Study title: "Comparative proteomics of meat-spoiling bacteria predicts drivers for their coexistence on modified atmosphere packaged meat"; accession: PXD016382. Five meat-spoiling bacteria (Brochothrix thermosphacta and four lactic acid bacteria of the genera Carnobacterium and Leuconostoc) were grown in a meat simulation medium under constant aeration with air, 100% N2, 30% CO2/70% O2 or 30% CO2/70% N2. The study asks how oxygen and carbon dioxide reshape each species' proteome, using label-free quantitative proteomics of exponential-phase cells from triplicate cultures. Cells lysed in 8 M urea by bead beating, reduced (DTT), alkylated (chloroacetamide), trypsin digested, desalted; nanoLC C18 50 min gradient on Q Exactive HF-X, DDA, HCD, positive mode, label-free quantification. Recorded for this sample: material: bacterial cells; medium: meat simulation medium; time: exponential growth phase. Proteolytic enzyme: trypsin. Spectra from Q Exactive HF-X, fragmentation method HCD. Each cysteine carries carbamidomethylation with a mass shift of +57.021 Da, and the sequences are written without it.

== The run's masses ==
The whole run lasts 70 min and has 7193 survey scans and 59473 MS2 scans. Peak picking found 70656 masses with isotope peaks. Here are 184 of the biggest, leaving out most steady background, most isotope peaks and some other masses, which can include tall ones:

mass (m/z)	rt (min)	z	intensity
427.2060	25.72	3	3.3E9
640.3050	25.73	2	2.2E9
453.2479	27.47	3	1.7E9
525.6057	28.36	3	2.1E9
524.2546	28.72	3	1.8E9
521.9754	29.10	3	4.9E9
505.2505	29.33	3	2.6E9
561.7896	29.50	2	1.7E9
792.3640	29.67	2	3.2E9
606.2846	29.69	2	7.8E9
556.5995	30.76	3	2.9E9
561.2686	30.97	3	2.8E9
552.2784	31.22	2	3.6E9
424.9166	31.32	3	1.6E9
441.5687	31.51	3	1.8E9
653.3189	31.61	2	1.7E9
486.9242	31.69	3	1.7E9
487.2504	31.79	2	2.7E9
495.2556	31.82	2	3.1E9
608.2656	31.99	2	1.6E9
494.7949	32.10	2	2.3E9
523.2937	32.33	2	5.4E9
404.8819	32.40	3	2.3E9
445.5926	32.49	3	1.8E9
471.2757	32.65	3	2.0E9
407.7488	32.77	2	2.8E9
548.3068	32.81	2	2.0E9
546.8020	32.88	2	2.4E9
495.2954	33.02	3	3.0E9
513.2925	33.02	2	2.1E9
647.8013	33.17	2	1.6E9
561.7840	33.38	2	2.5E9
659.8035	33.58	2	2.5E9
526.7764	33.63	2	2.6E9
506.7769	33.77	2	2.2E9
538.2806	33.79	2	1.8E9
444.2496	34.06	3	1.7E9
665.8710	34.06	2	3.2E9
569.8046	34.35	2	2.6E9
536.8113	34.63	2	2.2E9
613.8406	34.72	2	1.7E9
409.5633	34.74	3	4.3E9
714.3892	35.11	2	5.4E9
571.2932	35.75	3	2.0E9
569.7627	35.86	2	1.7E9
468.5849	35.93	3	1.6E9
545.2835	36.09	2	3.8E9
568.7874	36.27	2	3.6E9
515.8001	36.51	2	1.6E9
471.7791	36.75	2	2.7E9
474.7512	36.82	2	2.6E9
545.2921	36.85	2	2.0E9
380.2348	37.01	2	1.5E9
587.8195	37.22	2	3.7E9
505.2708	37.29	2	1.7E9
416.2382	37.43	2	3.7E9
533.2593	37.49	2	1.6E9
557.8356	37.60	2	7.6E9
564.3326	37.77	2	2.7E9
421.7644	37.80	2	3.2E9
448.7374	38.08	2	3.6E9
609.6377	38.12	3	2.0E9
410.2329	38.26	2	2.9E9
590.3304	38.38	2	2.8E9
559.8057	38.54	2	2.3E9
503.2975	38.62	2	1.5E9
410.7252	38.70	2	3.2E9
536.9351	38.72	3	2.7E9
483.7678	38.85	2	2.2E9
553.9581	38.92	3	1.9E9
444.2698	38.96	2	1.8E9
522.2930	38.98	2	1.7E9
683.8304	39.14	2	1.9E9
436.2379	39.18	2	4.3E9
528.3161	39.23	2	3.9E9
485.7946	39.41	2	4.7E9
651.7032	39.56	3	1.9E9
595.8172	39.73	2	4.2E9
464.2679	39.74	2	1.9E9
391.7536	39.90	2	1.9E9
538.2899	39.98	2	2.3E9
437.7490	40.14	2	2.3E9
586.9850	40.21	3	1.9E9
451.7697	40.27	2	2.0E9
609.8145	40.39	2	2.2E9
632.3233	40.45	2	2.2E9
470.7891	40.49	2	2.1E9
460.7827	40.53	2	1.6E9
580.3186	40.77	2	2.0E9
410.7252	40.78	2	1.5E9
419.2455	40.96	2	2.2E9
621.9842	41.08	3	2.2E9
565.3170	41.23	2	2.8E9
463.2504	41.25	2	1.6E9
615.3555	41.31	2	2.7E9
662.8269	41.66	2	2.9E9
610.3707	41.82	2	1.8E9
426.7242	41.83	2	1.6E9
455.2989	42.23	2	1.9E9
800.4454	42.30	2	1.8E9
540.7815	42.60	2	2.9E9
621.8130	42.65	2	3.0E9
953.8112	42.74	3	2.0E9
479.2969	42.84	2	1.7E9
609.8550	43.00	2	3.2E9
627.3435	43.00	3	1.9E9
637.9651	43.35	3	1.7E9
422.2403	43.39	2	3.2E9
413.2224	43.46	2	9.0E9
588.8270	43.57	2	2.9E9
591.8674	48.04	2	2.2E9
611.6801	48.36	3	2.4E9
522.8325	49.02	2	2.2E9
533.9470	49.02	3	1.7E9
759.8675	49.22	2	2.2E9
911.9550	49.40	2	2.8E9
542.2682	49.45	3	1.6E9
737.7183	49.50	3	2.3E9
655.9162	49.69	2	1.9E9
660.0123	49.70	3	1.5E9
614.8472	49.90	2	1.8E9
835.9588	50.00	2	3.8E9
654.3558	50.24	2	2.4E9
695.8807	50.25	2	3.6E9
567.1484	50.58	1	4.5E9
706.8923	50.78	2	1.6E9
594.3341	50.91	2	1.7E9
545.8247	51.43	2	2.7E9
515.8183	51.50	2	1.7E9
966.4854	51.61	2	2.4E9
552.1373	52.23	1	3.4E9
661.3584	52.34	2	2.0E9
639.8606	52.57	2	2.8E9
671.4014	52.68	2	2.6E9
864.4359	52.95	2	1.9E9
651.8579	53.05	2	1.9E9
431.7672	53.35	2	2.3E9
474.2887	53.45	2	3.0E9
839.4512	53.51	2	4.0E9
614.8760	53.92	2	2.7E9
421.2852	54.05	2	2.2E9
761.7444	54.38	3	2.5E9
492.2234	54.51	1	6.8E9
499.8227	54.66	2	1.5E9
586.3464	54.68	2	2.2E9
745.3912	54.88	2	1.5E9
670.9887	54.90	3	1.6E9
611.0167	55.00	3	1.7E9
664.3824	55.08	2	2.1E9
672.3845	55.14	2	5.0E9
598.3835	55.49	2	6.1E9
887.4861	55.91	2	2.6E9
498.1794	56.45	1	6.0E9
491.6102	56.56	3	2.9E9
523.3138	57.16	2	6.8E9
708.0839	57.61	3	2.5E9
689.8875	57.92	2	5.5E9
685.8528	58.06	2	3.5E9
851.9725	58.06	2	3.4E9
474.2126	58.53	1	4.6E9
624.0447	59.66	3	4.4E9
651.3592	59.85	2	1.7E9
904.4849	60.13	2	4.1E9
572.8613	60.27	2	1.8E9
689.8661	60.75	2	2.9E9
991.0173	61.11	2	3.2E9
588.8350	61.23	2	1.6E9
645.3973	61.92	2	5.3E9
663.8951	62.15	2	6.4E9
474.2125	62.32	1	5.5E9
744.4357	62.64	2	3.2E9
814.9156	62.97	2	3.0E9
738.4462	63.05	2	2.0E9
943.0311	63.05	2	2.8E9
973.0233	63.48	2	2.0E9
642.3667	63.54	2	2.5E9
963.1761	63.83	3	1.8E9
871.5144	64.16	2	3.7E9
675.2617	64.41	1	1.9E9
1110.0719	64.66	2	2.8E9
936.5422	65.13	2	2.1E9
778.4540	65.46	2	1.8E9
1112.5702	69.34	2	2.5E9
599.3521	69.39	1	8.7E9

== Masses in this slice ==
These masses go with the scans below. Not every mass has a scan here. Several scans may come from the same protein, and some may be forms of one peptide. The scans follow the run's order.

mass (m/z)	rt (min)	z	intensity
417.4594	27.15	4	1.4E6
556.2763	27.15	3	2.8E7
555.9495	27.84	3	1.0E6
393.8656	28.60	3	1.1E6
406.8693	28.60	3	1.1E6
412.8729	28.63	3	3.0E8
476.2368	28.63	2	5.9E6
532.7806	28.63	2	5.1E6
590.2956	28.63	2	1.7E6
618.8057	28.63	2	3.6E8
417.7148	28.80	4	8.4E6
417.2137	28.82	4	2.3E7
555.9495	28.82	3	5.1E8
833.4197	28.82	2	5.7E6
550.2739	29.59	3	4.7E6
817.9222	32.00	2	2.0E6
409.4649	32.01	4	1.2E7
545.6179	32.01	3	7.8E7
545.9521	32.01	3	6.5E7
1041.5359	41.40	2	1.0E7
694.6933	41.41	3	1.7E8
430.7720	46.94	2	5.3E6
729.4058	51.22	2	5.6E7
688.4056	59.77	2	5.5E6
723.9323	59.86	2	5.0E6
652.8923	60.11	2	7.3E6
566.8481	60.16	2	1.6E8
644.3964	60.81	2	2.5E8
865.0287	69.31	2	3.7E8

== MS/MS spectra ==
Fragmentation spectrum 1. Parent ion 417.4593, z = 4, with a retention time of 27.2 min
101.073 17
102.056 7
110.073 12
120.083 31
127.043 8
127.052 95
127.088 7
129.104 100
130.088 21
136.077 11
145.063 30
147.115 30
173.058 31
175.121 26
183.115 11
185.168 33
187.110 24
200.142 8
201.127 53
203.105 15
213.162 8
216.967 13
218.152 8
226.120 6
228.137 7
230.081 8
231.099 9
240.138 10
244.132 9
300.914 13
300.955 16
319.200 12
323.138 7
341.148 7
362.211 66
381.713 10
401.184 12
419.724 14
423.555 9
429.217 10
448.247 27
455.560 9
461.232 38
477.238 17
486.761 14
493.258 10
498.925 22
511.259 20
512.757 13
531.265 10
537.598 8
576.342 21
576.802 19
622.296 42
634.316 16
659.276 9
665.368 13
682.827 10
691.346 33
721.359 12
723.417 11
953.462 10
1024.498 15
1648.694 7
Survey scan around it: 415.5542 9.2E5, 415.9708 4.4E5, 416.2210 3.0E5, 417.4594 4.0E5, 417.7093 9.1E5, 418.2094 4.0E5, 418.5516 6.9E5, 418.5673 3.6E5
Peptide matches: {"GDINDKAN[+0.9840]DFKETAK": 0.99}
Fragment ions: 102.06 is imm. E, 120.08 is imm. F, 129.10 is y_1-H2O, 130.09 is y_1-NH3, 145.06 is a_2, 147.12 is y_1, 173.06 is b_2, 200.14 is y_2-H2O, 201.13 is y_2-NH3, 203.11 is ET-CO internal, 218.15 is y_2, 228.14 is IN internal, 230.08 is ND internal, 231.10 is ET internal, 244.13 is DK internal, 319.20 is y_3, 362.21 is y_6^2+, 419.72 is y_7^2+, 429.22 is NDKA internal, 448.25 is y_4, 461.23 is y_12^3+, 477.24 is y_8^2+, 498.93 is y_13^3+, 512.76 is y_9^2+, 576.34 is y_5, 576.80 is y_10^2+, 634.32 is y_11^2+, 682.83 is y_12-NH3^2+, 691.35 is y_12^2+, 723.42 is y_6, 953.46 is y_8, 1024.50 is y_9

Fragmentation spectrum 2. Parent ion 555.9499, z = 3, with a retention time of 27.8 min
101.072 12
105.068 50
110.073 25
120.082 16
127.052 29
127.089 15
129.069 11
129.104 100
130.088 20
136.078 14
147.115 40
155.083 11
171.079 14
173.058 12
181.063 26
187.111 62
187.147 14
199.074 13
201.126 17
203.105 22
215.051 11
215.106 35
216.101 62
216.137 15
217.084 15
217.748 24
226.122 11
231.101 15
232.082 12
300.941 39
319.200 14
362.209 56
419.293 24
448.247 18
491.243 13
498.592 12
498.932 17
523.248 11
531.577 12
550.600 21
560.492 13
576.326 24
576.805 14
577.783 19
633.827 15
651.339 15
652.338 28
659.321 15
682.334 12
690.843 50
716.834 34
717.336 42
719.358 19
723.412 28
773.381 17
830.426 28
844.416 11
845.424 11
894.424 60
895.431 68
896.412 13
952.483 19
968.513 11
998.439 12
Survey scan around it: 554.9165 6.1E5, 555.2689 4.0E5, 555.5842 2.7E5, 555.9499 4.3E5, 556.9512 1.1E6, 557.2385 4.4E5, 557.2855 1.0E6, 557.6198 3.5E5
Relative to scan 1, the neutral mass is about 0.98 Da lighter. Recurring here: scan 1's b_2, y_1, y_3, y_4, y_6 and y_6^2+. Shifted by that mass, divided by the ion's charge: scan 1's y_8 to 952.48, y_11^2+ to 633.83, y_12^2+ to 690.84.
Peptide matches: {"GDINDKANDFKETAK": 0.99}
Fragment ions: 120.08 is imm. F, 129.10 is y_1-H2O, 130.09 is y_1-NH3, 147.12 is y_1, 173.06 is b_2, 201.13 is y_2-NH3, 319.20 is y_3, 362.21 is y_6^2+, 448.25 is y_4, 633.83 is y_11^2+, 682.33 is y_12-NH3^2+, 690.84 is y_12^2+, 723.41 is y_6, 952.48 is y_8

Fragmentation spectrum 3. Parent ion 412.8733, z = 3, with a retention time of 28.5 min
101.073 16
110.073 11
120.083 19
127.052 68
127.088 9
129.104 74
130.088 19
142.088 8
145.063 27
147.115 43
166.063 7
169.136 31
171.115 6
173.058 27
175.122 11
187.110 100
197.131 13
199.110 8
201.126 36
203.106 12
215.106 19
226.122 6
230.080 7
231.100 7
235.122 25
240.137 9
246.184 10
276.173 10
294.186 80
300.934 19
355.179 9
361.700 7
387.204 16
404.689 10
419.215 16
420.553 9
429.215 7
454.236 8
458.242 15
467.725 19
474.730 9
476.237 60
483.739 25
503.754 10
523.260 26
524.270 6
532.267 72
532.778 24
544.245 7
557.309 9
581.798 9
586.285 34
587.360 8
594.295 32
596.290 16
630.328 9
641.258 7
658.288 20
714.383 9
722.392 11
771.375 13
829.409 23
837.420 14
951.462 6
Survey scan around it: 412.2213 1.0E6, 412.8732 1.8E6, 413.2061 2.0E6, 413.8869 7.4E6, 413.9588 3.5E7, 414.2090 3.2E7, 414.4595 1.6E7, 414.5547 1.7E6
Against scan 2, the neutral mass is about 429.23 Da lighter. The peaks in common include scan 2's b_2 and y_1. Moved by the same mass, divided by the ion's charge: that scan's y_6 to 294.19 (y_2 here), y_8 to 523.26 (y_4 here), y_11^2+ to 419.22 (y_7^2+ here), y_12^2+ to 476.24 (y_8^2+ here).
Peptide matches: {"GDINDKANDFK": 0.99}
Fragment ions: 120.08 is imm. F, 129.10 is y_1-H2O, 130.09 is y_1-NH3, 145.06 is a_2, 147.12 is y_1, 173.06 is b_2, 276.17 is y_2-H2O, 294.19 is y_2, 361.70 is y_6^2+, 419.22 is y_7^2+, 429.22 is NDKA internal, 467.73 is y_8-NH3^2+, 476.24 is y_8^2+, 523.26 is y_4, 524.27 is y_9-NH3^2+, 532.78 is y_9^2+, 594.30 is y_5, 722.39 is y_6, 837.42 is y_7, 951.46 is y_8

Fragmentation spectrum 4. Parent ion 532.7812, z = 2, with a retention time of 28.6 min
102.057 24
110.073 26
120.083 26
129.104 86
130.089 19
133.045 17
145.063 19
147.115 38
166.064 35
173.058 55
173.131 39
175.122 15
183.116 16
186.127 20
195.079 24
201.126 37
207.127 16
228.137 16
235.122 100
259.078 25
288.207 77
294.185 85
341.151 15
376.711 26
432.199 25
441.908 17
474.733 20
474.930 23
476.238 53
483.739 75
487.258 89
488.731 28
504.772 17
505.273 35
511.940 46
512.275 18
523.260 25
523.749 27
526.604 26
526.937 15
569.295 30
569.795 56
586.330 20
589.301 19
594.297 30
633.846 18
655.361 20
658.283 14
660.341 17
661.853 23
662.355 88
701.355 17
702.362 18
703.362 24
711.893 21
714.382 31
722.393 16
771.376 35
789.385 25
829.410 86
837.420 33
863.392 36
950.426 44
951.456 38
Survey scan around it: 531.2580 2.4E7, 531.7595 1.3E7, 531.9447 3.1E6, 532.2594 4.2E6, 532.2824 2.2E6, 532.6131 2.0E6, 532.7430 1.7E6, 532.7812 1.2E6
Compared with scan 3, this peptide measures about 172.05 Da lighter. The two peak together, so the shorter may have broken off the longer in the ion source. The peaks in common include scan 3's y_1, y_2, y_4, y_5, y_6, y_7 and y_8^2+.
Peptide matches: {"INDKANDFK": 0.99}
Fragment ions: 120.08 is imm. F, 129.10 is y_1-H2O, 130.09 is y_1-NH3, 147.12 is y_1, 228.14 is b_2, 294.19 is y_2, 476.24 is y_8^2+, 523.26 is y_4, 594.30 is y_5, 722.39 is y_6, 771.38 is b_7, 837.42 is y_7

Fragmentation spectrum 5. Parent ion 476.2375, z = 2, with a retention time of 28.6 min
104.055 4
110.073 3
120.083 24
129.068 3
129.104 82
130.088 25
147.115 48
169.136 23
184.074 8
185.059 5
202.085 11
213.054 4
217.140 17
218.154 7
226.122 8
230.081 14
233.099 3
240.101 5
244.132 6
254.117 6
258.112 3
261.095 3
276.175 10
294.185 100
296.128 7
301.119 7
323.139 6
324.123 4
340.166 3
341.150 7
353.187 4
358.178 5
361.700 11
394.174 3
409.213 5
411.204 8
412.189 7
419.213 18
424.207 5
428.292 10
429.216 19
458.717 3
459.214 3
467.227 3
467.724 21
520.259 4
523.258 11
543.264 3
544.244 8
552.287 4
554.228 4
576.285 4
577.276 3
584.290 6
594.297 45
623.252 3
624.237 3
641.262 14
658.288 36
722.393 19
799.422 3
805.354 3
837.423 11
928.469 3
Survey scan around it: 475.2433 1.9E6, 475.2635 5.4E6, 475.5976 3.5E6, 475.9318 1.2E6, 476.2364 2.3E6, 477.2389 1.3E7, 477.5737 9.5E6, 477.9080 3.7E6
Against scan 4, this peptide measures about 113.09 Da lighter. The two peak together, so the shorter may have broken off the longer in the ion source. Shared peaks include that scan's y_1, y_2, y_4, y_5, y_6 and y_7. Moved by the same mass: scan 4's b_7 to 658.29 (b_6 here).
Peptide matches: {"NDKANDFK": 0.99}
Fragment ions: 120.08 is imm. F, 129.10 is y_1-H2O, 130.09 is y_1-NH3, 147.12 is y_1, 202.09 is a_2, 213.05 is b_2-NH3, 230.08 is b_2, 244.13 is DK internal, 276.18 is y_2-H2O, 294.19 is y_2, 301.12 is AND internal, 340.17 is b_3-H2O, 341.15 is b_3-NH3, 353.19 is y_6-NH3^2+, 358.18 is b_3, 361.70 is y_6^2+, 394.17 is b_7-H2O^2+, 409.21 is y_3, 411.20 is b_4-H2O, 412.19 is b_4-NH3, 419.21 is y_7^2+, 429.22 is b_4, 467.23 is precursor-H2O^2+, 467.72 is precursor-NH3^2+, 523.26 is y_4, 543.26 is b_5, 576.29 is y_5-H2O, 577.28 is y_5-NH3, 594.30 is y_5, 641.26 is b_6-NH3, 658.29 is b_6, 722.39 is y_6, 805.35 is b_7, 837.42 is y_7

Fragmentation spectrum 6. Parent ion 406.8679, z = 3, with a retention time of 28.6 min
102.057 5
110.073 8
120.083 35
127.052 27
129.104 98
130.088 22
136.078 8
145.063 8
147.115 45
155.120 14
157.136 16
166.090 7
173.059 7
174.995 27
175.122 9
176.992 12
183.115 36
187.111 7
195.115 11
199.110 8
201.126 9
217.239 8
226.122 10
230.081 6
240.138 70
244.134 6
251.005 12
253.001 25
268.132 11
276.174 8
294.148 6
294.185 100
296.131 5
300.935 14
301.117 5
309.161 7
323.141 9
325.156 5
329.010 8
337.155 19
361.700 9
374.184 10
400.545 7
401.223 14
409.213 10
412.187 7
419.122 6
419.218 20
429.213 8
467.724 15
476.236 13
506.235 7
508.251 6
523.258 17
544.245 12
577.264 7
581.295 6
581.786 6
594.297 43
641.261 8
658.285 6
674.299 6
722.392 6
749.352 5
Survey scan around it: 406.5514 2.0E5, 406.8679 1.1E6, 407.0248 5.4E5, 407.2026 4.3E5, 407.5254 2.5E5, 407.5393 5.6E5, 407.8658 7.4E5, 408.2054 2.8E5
Compared with scan 3, this peptide measures about 18.02 Da lighter. The peaks in common include scan 3's y_1, y_2, y_4, y_5, y_6, y_6^2+, y_7^2+ and y_8^2+.
Peptide matches: {"GD[-18.0106]INDKANDFK": 0.70, "something else": 0.30}
Fragment ions: 120.08 is imm. F, 127.05 is a_2, 129.10 is y_1-H2O, 130.09 is y_1-NH3, 147.12 is y_1, 230.08 is ND internal, 240.14 is a_3, 244.13 is DK internal, 268.13 is b_3, 276.17 is y_2-H2O, 294.19 is y_2, 301.12 is AND internal, 325.16 is D[-18.0106]IN internal, 361.70 is y_6^2+, 409.21 is y_3, 419.22 is y_7^2+, 429.21 is NDKA internal, 467.72 is y_8-NH3^2+, 476.24 is y_8^2+, 506.24 is y_4-NH3, 523.26 is y_4, 577.26 is y_5-NH3, 594.30 is y_5, 722.39 is y_6

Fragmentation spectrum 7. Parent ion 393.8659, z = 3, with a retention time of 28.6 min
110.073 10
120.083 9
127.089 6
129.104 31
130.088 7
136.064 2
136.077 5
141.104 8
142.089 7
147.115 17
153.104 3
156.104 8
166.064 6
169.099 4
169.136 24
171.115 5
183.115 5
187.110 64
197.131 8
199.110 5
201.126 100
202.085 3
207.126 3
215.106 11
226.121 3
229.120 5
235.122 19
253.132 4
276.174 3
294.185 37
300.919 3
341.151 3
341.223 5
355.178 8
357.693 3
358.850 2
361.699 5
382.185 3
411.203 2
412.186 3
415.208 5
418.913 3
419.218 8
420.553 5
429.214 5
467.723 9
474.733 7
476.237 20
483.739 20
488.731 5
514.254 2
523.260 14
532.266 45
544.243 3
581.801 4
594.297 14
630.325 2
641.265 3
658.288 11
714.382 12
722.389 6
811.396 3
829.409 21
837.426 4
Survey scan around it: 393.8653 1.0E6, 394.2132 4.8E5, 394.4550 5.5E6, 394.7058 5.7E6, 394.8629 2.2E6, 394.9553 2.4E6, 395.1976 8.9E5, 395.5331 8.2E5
Relative to scan 3, this peptide measures about 57.02 Da lighter. The two peak together, so the shorter may have broken off the longer in the ion source. The peaks in common include scan 3's y_2, y_4, y_5, y_6, y_6^2+, y_7, y_7^2+ and y_8^2+.
Peptide matches: {"DINDKANDFK": 0.99}
Fragment ions: 120.08 is imm. F, 129.10 is y_1-H2O, 130.09 is y_1-NH3, 147.12 is y_1, 201.13 is a_2, 229.12 is b_2, 276.17 is y_2-H2O, 294.19 is y_2, 361.70 is y_6^2+, 419.22 is y_7^2+, 429.21 is NDKA internal, 467.72 is y_8-NH3^2+, 476.24 is y_8^2+, 523.26 is y_4, 594.30 is y_5, 722.39 is y_6, 837.43 is y_7

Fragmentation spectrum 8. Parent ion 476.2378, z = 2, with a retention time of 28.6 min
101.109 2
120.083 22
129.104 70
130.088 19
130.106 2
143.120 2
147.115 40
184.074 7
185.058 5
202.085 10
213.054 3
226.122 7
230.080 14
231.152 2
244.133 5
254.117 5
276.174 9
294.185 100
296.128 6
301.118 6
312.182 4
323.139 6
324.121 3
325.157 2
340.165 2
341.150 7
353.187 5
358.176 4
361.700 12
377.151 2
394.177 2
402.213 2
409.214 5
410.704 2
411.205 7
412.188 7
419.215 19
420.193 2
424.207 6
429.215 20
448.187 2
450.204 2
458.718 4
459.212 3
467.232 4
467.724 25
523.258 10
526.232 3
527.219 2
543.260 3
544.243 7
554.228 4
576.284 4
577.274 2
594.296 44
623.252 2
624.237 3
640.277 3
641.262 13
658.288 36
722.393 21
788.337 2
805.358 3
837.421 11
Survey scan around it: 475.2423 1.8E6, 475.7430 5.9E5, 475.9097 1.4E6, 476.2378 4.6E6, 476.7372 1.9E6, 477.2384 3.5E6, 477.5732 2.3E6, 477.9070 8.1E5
Same precursor as scan 5 and at about the same time. Shared peaks include that scan's y_2, y_3, y_4, y_5, y_6, y_6^2+, y_7 and y_7^2+.
Peptide matches: {"NDKANDFK": 0.99}
Fragment ions: 101.11 is imm. K, 120.08 is imm. F, 129.10 is y_1-H2O, 130.09 is y_1-NH3, 130.11 is y_1-H2O M+1, 147.12 is y_1, 202.09 is a_2, 213.05 is b_2-NH3, 230.08 is b_2, 244.13 is DK internal, 276.17 is y_2-H2O, 294.19 is y_2, 301.12 is AND internal, 340.17 is b_3-H2O, 341.15 is b_3-NH3, 353.19 is y_6-NH3^2+, 358.18 is b_3, 361.70 is y_6^2+, 377.15 is NDF internal, 394.18 is b_7-H2O^2+, 409.21 is y_3, 410.70 is y_7-NH3^2+, 411.21 is b_4-H2O, 412.19 is b_4-NH3, 419.22 is y_7^2+, 429.22 is b_4, 448.19 is ANDF internal, 467.23 is precursor-H2O^2+, 467.72 is precursor-NH3^2+, 523.26 is y_4, 526.23 is b_5-NH3, 543.26 is b_5, 576.28 is y_5-H2O, 577.27 is y_5-NH3, 594.30 is y_5, 640.28 is b_6-H2O, 641.26 is b_6-NH3, 658.29 is b_6, 722.39 is y_6, 788.34 is b_7-NH3, 805.36 is b_7, 837.42 is y_7

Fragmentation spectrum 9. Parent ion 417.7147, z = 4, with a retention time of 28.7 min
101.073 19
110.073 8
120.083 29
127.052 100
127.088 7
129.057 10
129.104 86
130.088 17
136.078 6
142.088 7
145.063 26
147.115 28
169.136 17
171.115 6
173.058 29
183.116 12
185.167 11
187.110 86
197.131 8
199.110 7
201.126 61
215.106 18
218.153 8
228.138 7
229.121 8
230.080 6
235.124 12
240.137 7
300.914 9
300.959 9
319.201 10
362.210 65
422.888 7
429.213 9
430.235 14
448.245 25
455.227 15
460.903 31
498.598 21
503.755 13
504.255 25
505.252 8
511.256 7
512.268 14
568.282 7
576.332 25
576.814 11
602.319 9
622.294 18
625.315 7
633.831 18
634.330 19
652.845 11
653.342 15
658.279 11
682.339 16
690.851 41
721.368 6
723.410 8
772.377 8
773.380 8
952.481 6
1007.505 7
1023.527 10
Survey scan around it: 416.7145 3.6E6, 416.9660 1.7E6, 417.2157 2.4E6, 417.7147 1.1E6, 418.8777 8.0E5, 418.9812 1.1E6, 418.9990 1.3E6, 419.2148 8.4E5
Peptide matches: {"GDINDKANDFKETAK with an M+2 precursor": 0.99}
Fragment ions: 120.08 is imm. F, 129.10 is y_1-H2O, 130.09 is y_1-NH3, 145.06 is a_2, 147.12 is y_1, 173.06 is b_2, 201.13 is y_2-NH3, 218.15 is y_2, 228.14 is IN internal, 229.12 is DI internal, 230.08 is ND internal, 319.20 is y_3, 362.21 is y_6^2+, 422.89 is y_11^3+, 429.21 is NDKA internal, 430.24 is y_4-H2O, 448.25 is y_4, 460.90 is y_12^3+, 498.60 is y_13^3+, 503.76 is y_9-NH3^2+, 504.26 is y_9-NH3^2+ M+1, 512.27 is y_9^2+, 625.32 is y_11-NH3^2+, 633.83 is y_11^2+, 634.33 is y_11^2+ M+1, 682.34 is y_12-NH3^2+, 690.85 is y_12^2+, 723.41 is y_6, 952.48 is y_8, 1023.53 is y_9

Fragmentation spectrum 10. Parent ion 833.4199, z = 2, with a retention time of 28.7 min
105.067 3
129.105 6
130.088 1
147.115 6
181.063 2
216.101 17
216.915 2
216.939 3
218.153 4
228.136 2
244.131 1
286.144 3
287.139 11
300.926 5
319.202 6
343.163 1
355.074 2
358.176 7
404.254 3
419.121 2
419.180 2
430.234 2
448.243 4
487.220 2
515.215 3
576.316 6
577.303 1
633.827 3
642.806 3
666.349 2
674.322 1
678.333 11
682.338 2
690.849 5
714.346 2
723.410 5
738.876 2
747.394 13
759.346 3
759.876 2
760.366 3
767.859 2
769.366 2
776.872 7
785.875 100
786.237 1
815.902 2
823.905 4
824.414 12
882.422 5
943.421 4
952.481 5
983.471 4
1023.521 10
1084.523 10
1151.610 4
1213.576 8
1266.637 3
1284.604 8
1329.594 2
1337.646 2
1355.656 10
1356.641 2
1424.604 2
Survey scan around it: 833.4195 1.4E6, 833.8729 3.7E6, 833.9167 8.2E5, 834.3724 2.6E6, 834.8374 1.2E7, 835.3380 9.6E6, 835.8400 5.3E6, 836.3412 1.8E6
The same neutral mass as scan 2, at another charge. The peaks in common include that scan's y_1, y_3, y_4, y_6, y_8, y_11^2+ and y_12^2+.
Peptide matches: {"GDINDKANDFKETAK": 0.99}
Fragment ions: 129.11 is y_1-H2O, 130.09 is y_1-NH3, 147.12 is y_1, 218.15 is y_2, 286.14 is b_3, 319.20 is y_3, 343.16 is DIN internal, 358.18 is NDK internal, 430.23 is y_4-H2O, 448.24 is y_4, 487.22 is a_5, 515.22 is b_5, 576.32 is y_10^2+, 633.83 is y_11^2+, 674.32 is b_12^2+, 682.34 is y_12-NH3^2+, 690.85 is y_12^2+, 714.35 is b_7, 723.41 is y_6, 738.88 is y_13-NH3^2+, 747.39 is y_13^2+, 760.37 is b_14^2+, 824.41 is precursor-H2O^2+, 943.42 is b_9, 952.48 is y_8, 1023.52 is y_9, 1151.61 is y_10, 1266.64 is y_11

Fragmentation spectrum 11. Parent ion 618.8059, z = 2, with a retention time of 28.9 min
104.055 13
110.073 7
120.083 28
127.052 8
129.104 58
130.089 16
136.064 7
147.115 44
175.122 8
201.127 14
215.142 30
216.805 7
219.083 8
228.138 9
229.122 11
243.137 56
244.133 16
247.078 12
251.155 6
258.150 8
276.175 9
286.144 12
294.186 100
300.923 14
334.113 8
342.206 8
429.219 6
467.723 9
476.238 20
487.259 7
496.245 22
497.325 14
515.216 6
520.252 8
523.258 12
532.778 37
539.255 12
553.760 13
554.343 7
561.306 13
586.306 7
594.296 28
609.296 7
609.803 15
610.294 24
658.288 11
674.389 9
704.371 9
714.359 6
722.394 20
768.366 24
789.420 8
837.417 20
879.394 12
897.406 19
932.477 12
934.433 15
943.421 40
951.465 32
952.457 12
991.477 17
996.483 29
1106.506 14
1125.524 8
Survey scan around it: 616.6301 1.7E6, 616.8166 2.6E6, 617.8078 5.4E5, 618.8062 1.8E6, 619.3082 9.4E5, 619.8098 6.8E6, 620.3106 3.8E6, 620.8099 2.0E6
Same neutral mass as scan 3, at another charge and at about the same time. The peaks in common include scan 3's y_2, y_4, y_5, y_6, y_7, y_8, y_8^2+ and y_9^2+.
Peptide matches: {"GDINDKANDFK": 0.99}
Fragment ions: 120.08 is imm. F, 129.10 is y_1-H2O, 130.09 is y_1-NH3, 147.12 is y_1, 201.13 is DI-CO internal, 228.14 is IN internal, 229.12 is DI internal, 244.13 is DK internal, 258.15 is a_3, 276.18 is y_2-H2O, 286.14 is b_3, 294.19 is y_2, 467.72 is y_8-NH3^2+, 476.24 is y_8^2+, 515.22 is b_5, 523.26 is y_4, 532.78 is y_9^2+, 594.30 is y_5, 609.80 is precursor-H2O^2+, 610.29 is precursor-NH3^2+, 714.36 is b_7, 722.39 is y_6, 837.42 is y_7, 934.43 is y_8-NH3, 943.42 is b_9, 951.47 is y_8

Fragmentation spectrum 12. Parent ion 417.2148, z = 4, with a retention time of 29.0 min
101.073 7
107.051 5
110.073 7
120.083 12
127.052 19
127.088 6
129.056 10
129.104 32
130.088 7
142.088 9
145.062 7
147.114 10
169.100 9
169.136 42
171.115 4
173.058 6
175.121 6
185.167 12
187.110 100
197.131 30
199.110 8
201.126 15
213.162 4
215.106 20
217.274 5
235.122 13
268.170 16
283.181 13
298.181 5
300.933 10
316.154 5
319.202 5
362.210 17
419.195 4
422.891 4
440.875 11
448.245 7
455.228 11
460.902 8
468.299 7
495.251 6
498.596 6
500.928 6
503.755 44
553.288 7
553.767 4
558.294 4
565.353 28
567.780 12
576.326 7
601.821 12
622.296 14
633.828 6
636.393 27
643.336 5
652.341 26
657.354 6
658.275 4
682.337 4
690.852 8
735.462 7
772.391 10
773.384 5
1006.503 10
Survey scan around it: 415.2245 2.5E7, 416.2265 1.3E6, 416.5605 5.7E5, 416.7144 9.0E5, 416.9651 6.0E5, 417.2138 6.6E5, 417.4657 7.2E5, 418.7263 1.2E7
The same neutral mass as scan 2, at another charge. Shared peaks include that scan's b_2, y_1, y_3, y_4, y_6^2+, y_11^2+ and y_12^2+.
Peptide matches: {"GDINDKANDFKETAK": 0.99}
Fragment ions: 120.08 is imm. F, 129.10 is y_1-H2O, 130.09 is y_1-NH3, 145.06 is a_2, 147.11 is y_1, 173.06 is b_2, 201.13 is y_2-NH3, 319.20 is y_3, 362.21 is y_6^2+, 422.89 is y_11^3+, 448.25 is y_4, 460.90 is y_12^3+, 498.60 is y_13^3+, 503.76 is y_9-NH3^2+, 633.83 is y_11^2+, 682.34 is y_12-NH3^2+, 690.85 is y_12^2+, 1006.50 is y_9-NH3

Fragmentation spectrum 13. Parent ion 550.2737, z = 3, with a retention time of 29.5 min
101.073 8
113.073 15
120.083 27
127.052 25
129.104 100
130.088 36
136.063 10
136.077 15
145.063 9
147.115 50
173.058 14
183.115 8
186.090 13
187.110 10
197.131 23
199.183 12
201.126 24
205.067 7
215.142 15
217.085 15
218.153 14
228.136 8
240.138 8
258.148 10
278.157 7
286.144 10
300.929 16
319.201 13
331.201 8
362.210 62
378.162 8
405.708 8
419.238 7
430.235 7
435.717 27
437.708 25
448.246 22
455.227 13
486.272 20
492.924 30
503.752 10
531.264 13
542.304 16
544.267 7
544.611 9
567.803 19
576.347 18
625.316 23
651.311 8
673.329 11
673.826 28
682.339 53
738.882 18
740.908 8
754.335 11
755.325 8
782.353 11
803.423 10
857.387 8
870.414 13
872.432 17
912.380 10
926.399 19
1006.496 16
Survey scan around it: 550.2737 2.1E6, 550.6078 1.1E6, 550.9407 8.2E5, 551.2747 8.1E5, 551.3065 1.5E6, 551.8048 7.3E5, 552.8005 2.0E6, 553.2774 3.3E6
Against scan 10, the neutral mass is about 17.03 Da lighter. Shared peaks include scan 10's b_3, y_1, y_2, y_3 and y_4. Moved by the same mass, divided by the ion's charge: scan 10's b_9 to 926.40, y_9 to 1006.50, y_10^2+ to 567.80, y_11^2+ to 625.32, y_12^2+ to 682.34.
Peptide matches: {"GDINDKAN[-17.0265]DFKETAK": 0.70, "something else": 0.30}
Fragment ions: 120.08 is imm. F, 129.10 is y_1-H2O, 130.09 is y_1-NH3, 145.06 is a_2, 147.12 is y_1, 173.06 is b_2, 201.13 is y_2-NH3, 218.15 is y_2, 228.14 is IN internal, 258.15 is a_3, 286.14 is b_3, 319.20 is y_3, 362.21 is y_6^2+, 430.24 is y_4-H2O, 448.25 is y_4, 455.23 is y_12^3+, 492.92 is y_13^3+, 503.75 is y_9^2+, 531.26 is y_14^3+, 544.27 is precursor-H2O^3+, 567.80 is y_10^2+, 576.35 is y_5, 625.32 is y_11^2+, 673.33 is y_12-H2O^2+, 673.83 is y_12-NH3^2+, 682.34 is y_12^2+, 738.88 is y_13^2+, 926.40 is b_9, 1006.50 is y_9

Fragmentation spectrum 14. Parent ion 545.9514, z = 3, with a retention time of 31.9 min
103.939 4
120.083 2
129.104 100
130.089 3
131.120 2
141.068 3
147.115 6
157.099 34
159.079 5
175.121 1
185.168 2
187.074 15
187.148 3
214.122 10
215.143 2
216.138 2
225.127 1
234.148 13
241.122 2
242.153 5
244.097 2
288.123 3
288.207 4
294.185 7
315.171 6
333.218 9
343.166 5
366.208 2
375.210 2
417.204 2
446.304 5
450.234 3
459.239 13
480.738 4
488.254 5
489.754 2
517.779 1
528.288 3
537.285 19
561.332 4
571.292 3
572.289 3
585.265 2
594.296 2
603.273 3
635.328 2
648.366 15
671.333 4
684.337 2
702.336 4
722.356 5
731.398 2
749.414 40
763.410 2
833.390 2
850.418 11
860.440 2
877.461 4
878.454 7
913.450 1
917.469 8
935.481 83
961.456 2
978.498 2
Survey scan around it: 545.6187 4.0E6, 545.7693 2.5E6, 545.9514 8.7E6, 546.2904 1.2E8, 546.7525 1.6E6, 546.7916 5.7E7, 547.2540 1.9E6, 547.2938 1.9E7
Peptide matches: {"ELRGDINDKANDFK with an M+1 precursor": 0.85, "something else": 0.15}
Fragment ions: 120.08 is imm. F, 129.10 is y_1-H2O, 130.09 is y_1-NH3, 147.12 is y_1, 215.14 is a_2, 225.13 is b_2-H2O, 294.19 is y_2, 571.29 is b_5, 594.30 is y_5, 671.33 is b_12^2+, 913.45 is b_8

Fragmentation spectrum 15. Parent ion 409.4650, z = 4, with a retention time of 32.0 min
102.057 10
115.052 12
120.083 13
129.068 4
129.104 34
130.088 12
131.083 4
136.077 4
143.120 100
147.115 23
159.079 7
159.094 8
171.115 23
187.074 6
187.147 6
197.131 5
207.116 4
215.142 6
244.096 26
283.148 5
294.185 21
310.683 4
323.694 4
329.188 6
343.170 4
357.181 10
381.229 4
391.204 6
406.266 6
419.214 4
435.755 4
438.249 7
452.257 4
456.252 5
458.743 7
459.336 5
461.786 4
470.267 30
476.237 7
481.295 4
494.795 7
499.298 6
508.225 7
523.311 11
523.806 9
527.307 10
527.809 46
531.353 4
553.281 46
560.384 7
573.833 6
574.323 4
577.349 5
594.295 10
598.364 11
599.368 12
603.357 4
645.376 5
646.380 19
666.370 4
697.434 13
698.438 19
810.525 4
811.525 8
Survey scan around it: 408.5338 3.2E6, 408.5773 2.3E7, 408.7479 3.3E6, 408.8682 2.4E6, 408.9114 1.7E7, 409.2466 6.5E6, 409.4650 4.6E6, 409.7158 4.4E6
Relative to scan 3, the neutral mass is about 398.23 Da heavier. Recurring here: that scan's y_1, y_2, y_5, y_7^2+ and y_8^2+.
Peptide matches: {"ELRGDINDKANDFK": 0.90}
Fragment ions: 102.06 is a_1, 120.08 is imm. F, 129.10 is y_1-H2O, 130.09 is y_1-NH3, 147.12 is y_1, 215.14 is a_2, 294.19 is y_2, 381.23 is b_3-H2O, 391.20 is y_3-H2O, 419.21 is y_7^2+, 438.25 is b_4-H2O, 476.24 is y_8^2+, 553.28 is b_5-H2O, 594.30 is y_5, 666.37 is b_6-H2O
Another precursor seems to contribute: AVGGEIVKPPEK, charge 3, m/z 408.58; its peaks: 171.12 is b_2, 470.27 is y_4, 598.36 is y_5, 697.43 is y_6, 810.53 is y_7

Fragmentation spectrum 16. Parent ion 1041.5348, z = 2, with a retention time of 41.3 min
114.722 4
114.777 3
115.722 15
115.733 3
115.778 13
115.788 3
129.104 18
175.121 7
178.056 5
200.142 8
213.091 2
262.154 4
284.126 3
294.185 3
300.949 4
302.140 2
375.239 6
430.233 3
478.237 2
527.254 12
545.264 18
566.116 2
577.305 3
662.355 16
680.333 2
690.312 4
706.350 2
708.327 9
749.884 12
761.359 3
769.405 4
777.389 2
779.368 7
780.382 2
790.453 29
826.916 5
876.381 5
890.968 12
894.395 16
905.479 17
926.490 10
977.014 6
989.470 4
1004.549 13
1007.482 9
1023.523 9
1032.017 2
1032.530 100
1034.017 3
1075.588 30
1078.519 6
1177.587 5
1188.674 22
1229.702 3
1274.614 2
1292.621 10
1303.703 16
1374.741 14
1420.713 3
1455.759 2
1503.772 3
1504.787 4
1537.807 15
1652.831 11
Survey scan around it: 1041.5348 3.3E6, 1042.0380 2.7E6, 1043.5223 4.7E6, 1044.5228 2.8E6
Peptide matches: {"ETAKDYADIAVDKGTEISR": 0.99}
Fragment ions: 175.12 is y_1, 200.14 is AK internal, 213.09 is b_2-H2O, 262.15 is y_2, 284.13 is b_3-H2O, 302.14 is b_3, 375.24 is y_3, 430.23 is b_4, 478.24 is AKDY internal, 527.25 is b_5-H2O, 545.26 is b_5, 662.36 is y_6, 680.33 is a_6, 690.31 is b_6-H2O, 708.33 is b_6, 761.36 is b_7-H2O, 769.41 is y_14^2+, 779.37 is b_7, 790.45 is y_7, 826.92 is y_15^2+, 876.38 is b_8-H2O, 890.97 is y_16^2+, 894.40 is b_8, 905.48 is y_8, 926.49 is y_17^2+, 977.01 is y_18^2+, 989.47 is b_9-H2O, 1004.55 is y_9, 1007.48 is b_9, 1032.53 is precursor-H2O^2+, 1075.59 is y_10, 1078.52 is b_10, 1177.59 is b_11, 1188.67 is y_11, 1274.61 is b_12-H2O, 1292.62 is b_12, 1303.70 is y_12, 1374.74 is y_13, 1420.71 is b_13, 1537.81 is y_14, 1652.83 is y_15

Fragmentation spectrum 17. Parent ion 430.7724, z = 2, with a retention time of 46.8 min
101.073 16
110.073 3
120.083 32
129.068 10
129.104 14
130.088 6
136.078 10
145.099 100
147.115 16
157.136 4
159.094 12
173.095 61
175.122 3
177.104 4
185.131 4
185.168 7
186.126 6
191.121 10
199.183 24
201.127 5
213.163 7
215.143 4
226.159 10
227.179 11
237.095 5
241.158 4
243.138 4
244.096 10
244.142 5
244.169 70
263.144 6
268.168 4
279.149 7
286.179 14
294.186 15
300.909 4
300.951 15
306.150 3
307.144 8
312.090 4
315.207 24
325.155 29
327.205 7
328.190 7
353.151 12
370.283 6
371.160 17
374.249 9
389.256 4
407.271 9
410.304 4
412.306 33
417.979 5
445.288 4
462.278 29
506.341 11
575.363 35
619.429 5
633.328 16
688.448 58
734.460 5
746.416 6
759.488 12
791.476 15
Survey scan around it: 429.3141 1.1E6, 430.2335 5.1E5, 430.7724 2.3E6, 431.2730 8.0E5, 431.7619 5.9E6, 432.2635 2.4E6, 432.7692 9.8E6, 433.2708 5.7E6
Peptide matches: {"TALLFAPK": 0.99}
Fragment ions: 120.08 is imm. F, 129.10 is y_1-H2O, 130.09 is y_1-NH3, 145.10 is a_2, 147.12 is y_1, 157.14 is AL-CO internal, 173.10 is b_2, 185.13 is AL internal, 199.18 is LL-CO internal, 226.16 is y_2-H2O, 227.18 is LL internal, 244.17 is y_2, 268.17 is b_3-H2O, 286.18 is b_3, 315.21 is y_3, 374.25 is LLF internal, 445.29 is ALLF internal, 462.28 is y_4, 575.36 is y_5, 688.45 is y_6, 759.49 is y_7

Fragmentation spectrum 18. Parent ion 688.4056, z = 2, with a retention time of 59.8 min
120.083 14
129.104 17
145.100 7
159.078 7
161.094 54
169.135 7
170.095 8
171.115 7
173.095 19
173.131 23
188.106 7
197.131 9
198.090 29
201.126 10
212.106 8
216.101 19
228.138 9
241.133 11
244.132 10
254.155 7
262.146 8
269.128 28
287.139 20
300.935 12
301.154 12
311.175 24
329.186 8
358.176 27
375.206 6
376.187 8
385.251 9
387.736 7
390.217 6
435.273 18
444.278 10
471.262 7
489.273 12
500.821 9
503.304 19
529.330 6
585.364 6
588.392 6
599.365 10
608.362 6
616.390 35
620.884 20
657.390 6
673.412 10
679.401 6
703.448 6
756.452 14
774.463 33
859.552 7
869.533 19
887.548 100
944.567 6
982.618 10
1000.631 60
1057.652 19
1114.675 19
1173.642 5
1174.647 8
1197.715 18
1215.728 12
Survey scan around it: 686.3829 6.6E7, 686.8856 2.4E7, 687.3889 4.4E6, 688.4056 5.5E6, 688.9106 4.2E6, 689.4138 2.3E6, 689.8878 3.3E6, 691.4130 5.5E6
Peptide matches: {"KGGFLLGTIIGGTAA": 0.90}
Fragment ions: 120.08 is imm. F, 145.10 is TA-CO internal, 159.08 is GT internal, 161.09 is y_2, 171.12 is LG internal, 173.10 is TA internal, 198.09 is GGT-H2O internal, 216.10 is GGT internal, 228.14 is IGG internal, 244.13 is y_3-H2O, 262.15 is y_3, 287.14 is GGTA internal, 301.15 is y_4-H2O, 329.19 is IGGT internal, 358.18 is y_5-H2O, 375.21 is GGFL internal, 376.19 is y_5, 385.25 is LLGT internal, 387.74 is b_8^2+, 390.22 is b_4, 435.27 is b_9-H2O^2+, 444.28 is b_9^2+, 471.26 is y_6-H2O, 489.27 is y_6, 500.82 is b_10^2+, 503.30 is b_5, 529.33 is b_11^2+, 588.39 is a_6, 599.37 is b_6-NH3, 608.36 is b_13^2+, 616.39 is b_6, 673.41 is b_7, 679.40 is precursor-H2O^2+, 756.45 is b_8-H2O, 774.46 is b_8, 859.55 is a_9, 869.53 is b_9-H2O, 887.55 is b_9, 982.62 is b_10-H2O, 1000.63 is b_10, 1057.65 is b_11, 1114.68 is b_12, 1197.72 is b_13-H2O, 1215.73 is b_13

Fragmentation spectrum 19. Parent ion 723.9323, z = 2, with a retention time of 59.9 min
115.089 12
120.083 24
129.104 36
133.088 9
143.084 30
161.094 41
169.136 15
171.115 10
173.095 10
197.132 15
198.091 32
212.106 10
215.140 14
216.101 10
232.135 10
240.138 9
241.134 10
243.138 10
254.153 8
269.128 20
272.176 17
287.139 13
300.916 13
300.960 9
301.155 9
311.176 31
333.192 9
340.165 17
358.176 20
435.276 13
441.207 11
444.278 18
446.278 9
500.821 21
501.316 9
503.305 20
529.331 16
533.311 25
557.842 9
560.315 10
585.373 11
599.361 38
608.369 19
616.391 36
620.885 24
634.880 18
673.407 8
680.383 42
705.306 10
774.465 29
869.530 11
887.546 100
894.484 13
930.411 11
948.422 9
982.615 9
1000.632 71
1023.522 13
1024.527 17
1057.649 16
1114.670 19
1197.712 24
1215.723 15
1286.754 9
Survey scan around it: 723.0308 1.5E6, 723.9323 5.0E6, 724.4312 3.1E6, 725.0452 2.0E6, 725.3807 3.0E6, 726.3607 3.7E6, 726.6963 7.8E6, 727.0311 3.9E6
Relative to scan 18, the neutral mass is about 71.05 Da heavier. The peaks in common include that scan's b_10, b_10^2+, b_11, b_11^2+, b_12, b_13, b_13^2+ and y_2. Shifted by that mass: scan 18's y_6 to 560.32 (y_7 here).
Peptide matches: {"KGGFLLGTIIGGTAAA": 0.95}
Fragment ions: 120.08 is imm. F, 143.08 is y_2-H2O, 161.09 is y_2, 171.12 is LG internal, 173.10 is TA internal, 197.13 is TI-H2O internal, 198.09 is GGT-H2O internal, 215.14 is TI internal, 216.10 is GGT internal, 232.14 is y_3, 287.14 is GGTA internal, 301.16 is GTAA internal, 435.28 is b_9-H2O^2+, 444.28 is b_9^2+, 500.82 is b_10^2+, 503.31 is b_5, 529.33 is b_11^2+, 557.84 is b_12^2+, 560.32 is y_7, 599.36 is b_6-NH3, 608.37 is b_13^2+, 616.39 is b_6, 634.88 is b_14-H2O^2+, 673.41 is b_7, 774.47 is b_8, 869.53 is b_9-H2O, 887.55 is b_9, 982.62 is b_10-H2O, 1000.63 is b_10, 1057.65 is b_11, 1114.67 is b_12, 1197.71 is b_13-H2O, 1215.72 is b_13, 1286.75 is b_14

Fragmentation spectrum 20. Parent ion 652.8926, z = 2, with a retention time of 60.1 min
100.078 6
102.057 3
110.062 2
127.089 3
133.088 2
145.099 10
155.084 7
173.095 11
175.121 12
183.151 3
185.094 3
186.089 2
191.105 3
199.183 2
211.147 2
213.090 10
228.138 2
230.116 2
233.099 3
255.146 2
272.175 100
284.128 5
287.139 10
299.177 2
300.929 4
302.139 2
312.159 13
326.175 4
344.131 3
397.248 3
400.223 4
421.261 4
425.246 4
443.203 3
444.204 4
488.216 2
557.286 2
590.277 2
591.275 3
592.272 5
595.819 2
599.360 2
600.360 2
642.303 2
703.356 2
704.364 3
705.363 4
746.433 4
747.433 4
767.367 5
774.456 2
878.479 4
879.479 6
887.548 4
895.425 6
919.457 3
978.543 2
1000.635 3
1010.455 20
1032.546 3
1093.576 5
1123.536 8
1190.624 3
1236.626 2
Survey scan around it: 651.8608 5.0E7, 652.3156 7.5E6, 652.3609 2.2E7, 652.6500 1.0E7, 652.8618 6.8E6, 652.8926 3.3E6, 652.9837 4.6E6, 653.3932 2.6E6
Relative to scan 18, the neutral mass is about 71.03 Da lighter. The peaks in common include that scan's b_8, b_9 and b_10.
Peptide matches: {"KGGFLLGTIIGGTA": 0.55, "something else": 0.45}
Fragment ions: 173.10 is y_2-H2O, 191.11 is y_2, 230.12 is y_3-H2O, 287.14 is y_4-H2O, 400.22 is y_5-H2O, 599.36 is b_6-NH3, 774.46 is b_8, 887.55 is b_9, 1000.64 is b_10

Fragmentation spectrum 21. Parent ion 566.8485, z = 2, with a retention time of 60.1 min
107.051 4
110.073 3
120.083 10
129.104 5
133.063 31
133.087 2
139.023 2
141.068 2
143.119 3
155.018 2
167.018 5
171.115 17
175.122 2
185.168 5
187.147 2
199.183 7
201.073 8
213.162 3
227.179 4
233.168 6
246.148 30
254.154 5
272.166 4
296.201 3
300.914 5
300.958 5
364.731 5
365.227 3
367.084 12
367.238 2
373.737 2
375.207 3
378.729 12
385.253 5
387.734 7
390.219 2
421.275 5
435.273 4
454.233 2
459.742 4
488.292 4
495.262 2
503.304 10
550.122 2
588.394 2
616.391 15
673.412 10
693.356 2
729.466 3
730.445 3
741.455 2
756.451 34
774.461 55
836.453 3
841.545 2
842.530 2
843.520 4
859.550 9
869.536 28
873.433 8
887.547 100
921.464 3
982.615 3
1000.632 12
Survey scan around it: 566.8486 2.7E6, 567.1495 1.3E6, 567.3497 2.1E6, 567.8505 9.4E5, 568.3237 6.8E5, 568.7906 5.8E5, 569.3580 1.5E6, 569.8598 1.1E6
Relative to scan 18, the neutral mass is about 243.11 Da lighter. Recurring here: that scan's b_4, b_5, b_6, b_7, b_8, b_8^2+, b_9 and b_10.
Peptide matches: {"KGGFLLGTIIGG": 0.99}
Fragment ions: 120.08 is imm. F, 133.06 is y_2, 143.12 is LG-CO internal, 171.12 is LG internal, 199.18 is LL-CO internal, 227.18 is LL internal, 246.15 is y_3, 254.15 is LGT-H2O internal, 272.17 is LGT internal, 375.21 is GGFL internal, 378.73 is b_8-H2O^2+, 387.73 is b_8^2+, 390.22 is b_4, 435.27 is b_9-H2O^2+, 503.30 is b_5, 588.39 is a_6, 616.39 is b_6, 673.41 is b_7, 756.45 is b_8-H2O, 774.46 is b_8, 859.55 is a_9, 869.54 is b_9-H2O, 887.55 is b_9, 982.62 is b_10-H2O, 1000.63 is b_10

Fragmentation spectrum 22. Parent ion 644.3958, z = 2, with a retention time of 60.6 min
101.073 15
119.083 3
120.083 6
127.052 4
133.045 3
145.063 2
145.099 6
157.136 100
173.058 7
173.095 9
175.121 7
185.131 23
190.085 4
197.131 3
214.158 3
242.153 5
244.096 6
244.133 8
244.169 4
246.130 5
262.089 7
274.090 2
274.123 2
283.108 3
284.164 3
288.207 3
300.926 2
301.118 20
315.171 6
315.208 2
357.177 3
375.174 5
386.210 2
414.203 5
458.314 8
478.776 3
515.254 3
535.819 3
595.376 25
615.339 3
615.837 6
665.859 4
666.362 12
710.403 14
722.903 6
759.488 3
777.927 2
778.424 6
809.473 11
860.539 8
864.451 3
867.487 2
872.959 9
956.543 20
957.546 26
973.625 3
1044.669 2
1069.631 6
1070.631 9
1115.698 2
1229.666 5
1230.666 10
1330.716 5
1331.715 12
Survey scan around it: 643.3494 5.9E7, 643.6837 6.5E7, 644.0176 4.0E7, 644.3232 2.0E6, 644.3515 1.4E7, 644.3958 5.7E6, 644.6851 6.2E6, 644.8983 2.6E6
Against scan 17, the neutral mass is about 427.25 Da heavier. The peaks in common include that scan's b_2, y_2, y_3 and y_7. Moved by the same mass: scan 17's y_6 to 1115.70 (y_11 here).
Peptide matches: {"TAAAITALLFAPK": 0.90}
Fragment ions: 120.08 is imm. F, 145.10 is a_2, 173.10 is b_2, 244.13 is b_3, 244.17 is y_2, 315.17 is b_4, 315.21 is y_3, 759.49 is y_7, 860.54 is y_8, 973.63 is y_9, 1044.67 is y_10, 1115.70 is y_11

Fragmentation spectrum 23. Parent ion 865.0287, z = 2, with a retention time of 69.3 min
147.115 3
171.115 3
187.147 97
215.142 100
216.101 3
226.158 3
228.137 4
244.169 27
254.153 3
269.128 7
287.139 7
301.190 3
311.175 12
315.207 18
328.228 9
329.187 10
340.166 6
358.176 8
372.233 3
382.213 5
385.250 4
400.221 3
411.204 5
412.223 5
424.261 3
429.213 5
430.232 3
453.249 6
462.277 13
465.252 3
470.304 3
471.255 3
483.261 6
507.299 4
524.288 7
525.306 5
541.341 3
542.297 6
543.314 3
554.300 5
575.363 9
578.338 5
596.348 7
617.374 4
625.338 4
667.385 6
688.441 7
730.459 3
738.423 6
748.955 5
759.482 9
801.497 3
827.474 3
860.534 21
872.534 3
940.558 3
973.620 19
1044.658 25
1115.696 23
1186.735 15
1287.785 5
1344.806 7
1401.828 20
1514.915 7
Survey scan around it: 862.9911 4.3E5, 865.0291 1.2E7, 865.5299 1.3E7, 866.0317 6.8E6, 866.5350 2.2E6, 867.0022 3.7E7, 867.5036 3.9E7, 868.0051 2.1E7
Relative to scan 22, the neutral mass is about 441.27 Da heavier. Shared peaks include scan 22's y_2, y_3, y_7, y_8, y_9, y_10 and y_11.
Peptide matches: {"TIIGGTAAAITALLFAPK": 0.99}
Fragment ions: 147.12 is y_1, 171.12 is IG internal, 187.15 is a_2, 215.14 is b_2, 216.10 is GGT internal, 226.16 is y_2-H2O, 228.14 is IGG internal, 244.17 is y_2, 287.14 is GGTA internal, 315.21 is y_3, 328.23 is b_3, 329.19 is IGGT internal, 385.25 is b_4, 424.26 is b_5-H2O, 462.28 is y_4, 525.31 is b_6-H2O, 575.36 is y_5, 596.35 is b_7-H2O, 667.39 is b_8-H2O, 688.44 is y_6, 738.42 is b_9-H2O, 748.96 is y_16-H2O^2+, 759.48 is y_7, 860.53 is y_8, 973.62 is y_9, 1044.66 is y_10, 1115.70 is y_11, 1186.74 is y_12, 1287.79 is y_13, 1344.81 is y_14, 1401.83 is y_15, 1514.92 is y_16

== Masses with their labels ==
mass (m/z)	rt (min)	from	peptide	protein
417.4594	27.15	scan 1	GDINDKAN[+0.9840]DFKETAK	General stress protein (A0A5F0MDC3)
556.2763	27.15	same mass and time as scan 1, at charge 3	GDINDKAN[+0.9840]DFKETAK	General stress protein (A0A5F0MDC3)
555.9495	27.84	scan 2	GDINDKANDFKETAK	General stress protein (A0A5F0MDC3)
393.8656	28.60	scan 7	DINDKANDFK	General stress protein (A0A5F0MDC3)
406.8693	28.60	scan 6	GD[-18.0106]INDKANDFK (uncertain)	General stress protein (A0A5F0MDC3), if the peptide is right
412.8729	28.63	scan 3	GDINDKANDFK	General stress protein (A0A5F0MDC3)
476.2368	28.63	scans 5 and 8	NDKANDFK	General stress protein (A0A5F0MDC3)
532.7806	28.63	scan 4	INDKANDFK	General stress protein (A0A5F0MDC3)
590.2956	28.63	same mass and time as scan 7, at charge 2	DINDKANDFK	General stress protein (A0A5F0MDC3)
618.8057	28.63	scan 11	GDINDKANDFK	General stress protein (A0A5F0MDC3)
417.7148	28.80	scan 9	GDINDKANDFKETAK with an M+2 precursor	General stress protein (A0A5F0MDC3)
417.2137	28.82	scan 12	GDINDKANDFKETAK	General stress protein (A0A5F0MDC3)
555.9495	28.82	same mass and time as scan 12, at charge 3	GDINDKANDFKETAK	General stress protein (A0A5F0MDC3)
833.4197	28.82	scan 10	GDINDKANDFKETAK	General stress protein (A0A5F0MDC3)
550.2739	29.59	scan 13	GDINDKAN[-17.0265]DFKETAK (uncertain)	General stress protein (A0A5F0MDC3), if the peptide is right
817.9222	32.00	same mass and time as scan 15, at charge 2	ELRGDINDKANDFK	General stress protein (A0A5F0MDC3)
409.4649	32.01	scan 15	ELRGDINDKANDFK	General stress protein (A0A5F0MDC3)
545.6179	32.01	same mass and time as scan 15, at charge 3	ELRGDINDKANDFK	General stress protein (A0A5F0MDC3)
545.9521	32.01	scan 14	ELRGDINDKANDFK with an M+1 precursor	General stress protein (A0A5F0MDC3)
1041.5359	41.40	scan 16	ETAKDYADIAVDKGTEISR	General stress protein (A0A5F0MDC3)
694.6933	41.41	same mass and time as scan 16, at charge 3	ETAKDYADIAVDKGTEISR	General stress protein (A0A5F0MDC3)
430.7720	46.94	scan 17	TALLFAPK	General stress protein (A0A5F0MDC3)
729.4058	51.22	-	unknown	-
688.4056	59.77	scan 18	KGGFLLGTIIGGTAA	General stress protein (A0A5F0MDC3)
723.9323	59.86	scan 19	KGGFLLGTIIGGTAAA	General stress protein (A0A5F0MDC3)
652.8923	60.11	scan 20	KGGFLLGTIIGGTA (uncertain)	General stress protein (A0A5F0MDC3), if the peptide is right
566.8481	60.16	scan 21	KGGFLLGTIIGG	General stress protein (A0A5F0MDC3)
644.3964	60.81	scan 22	TAAAITALLFAPK	General stress protein (A0A5F0MDC3)
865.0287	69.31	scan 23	TIIGGTAAAITALLFAPK	General stress protein (A0A5F0MDC3)

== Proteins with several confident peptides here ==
- Scans 1, 2, 3, 4, 5, 7, 8, 9, 10, 11, 12, 14, 15, 16, 17, 18, 19, 21, 22 and 23: 13 peptides of General stress protein (CKN69_12840, A0A5F0MDC3). These scans cover residues 4-28 and 32-64 of its 184 residues. Scans 6, 13 and 20 may belong here too.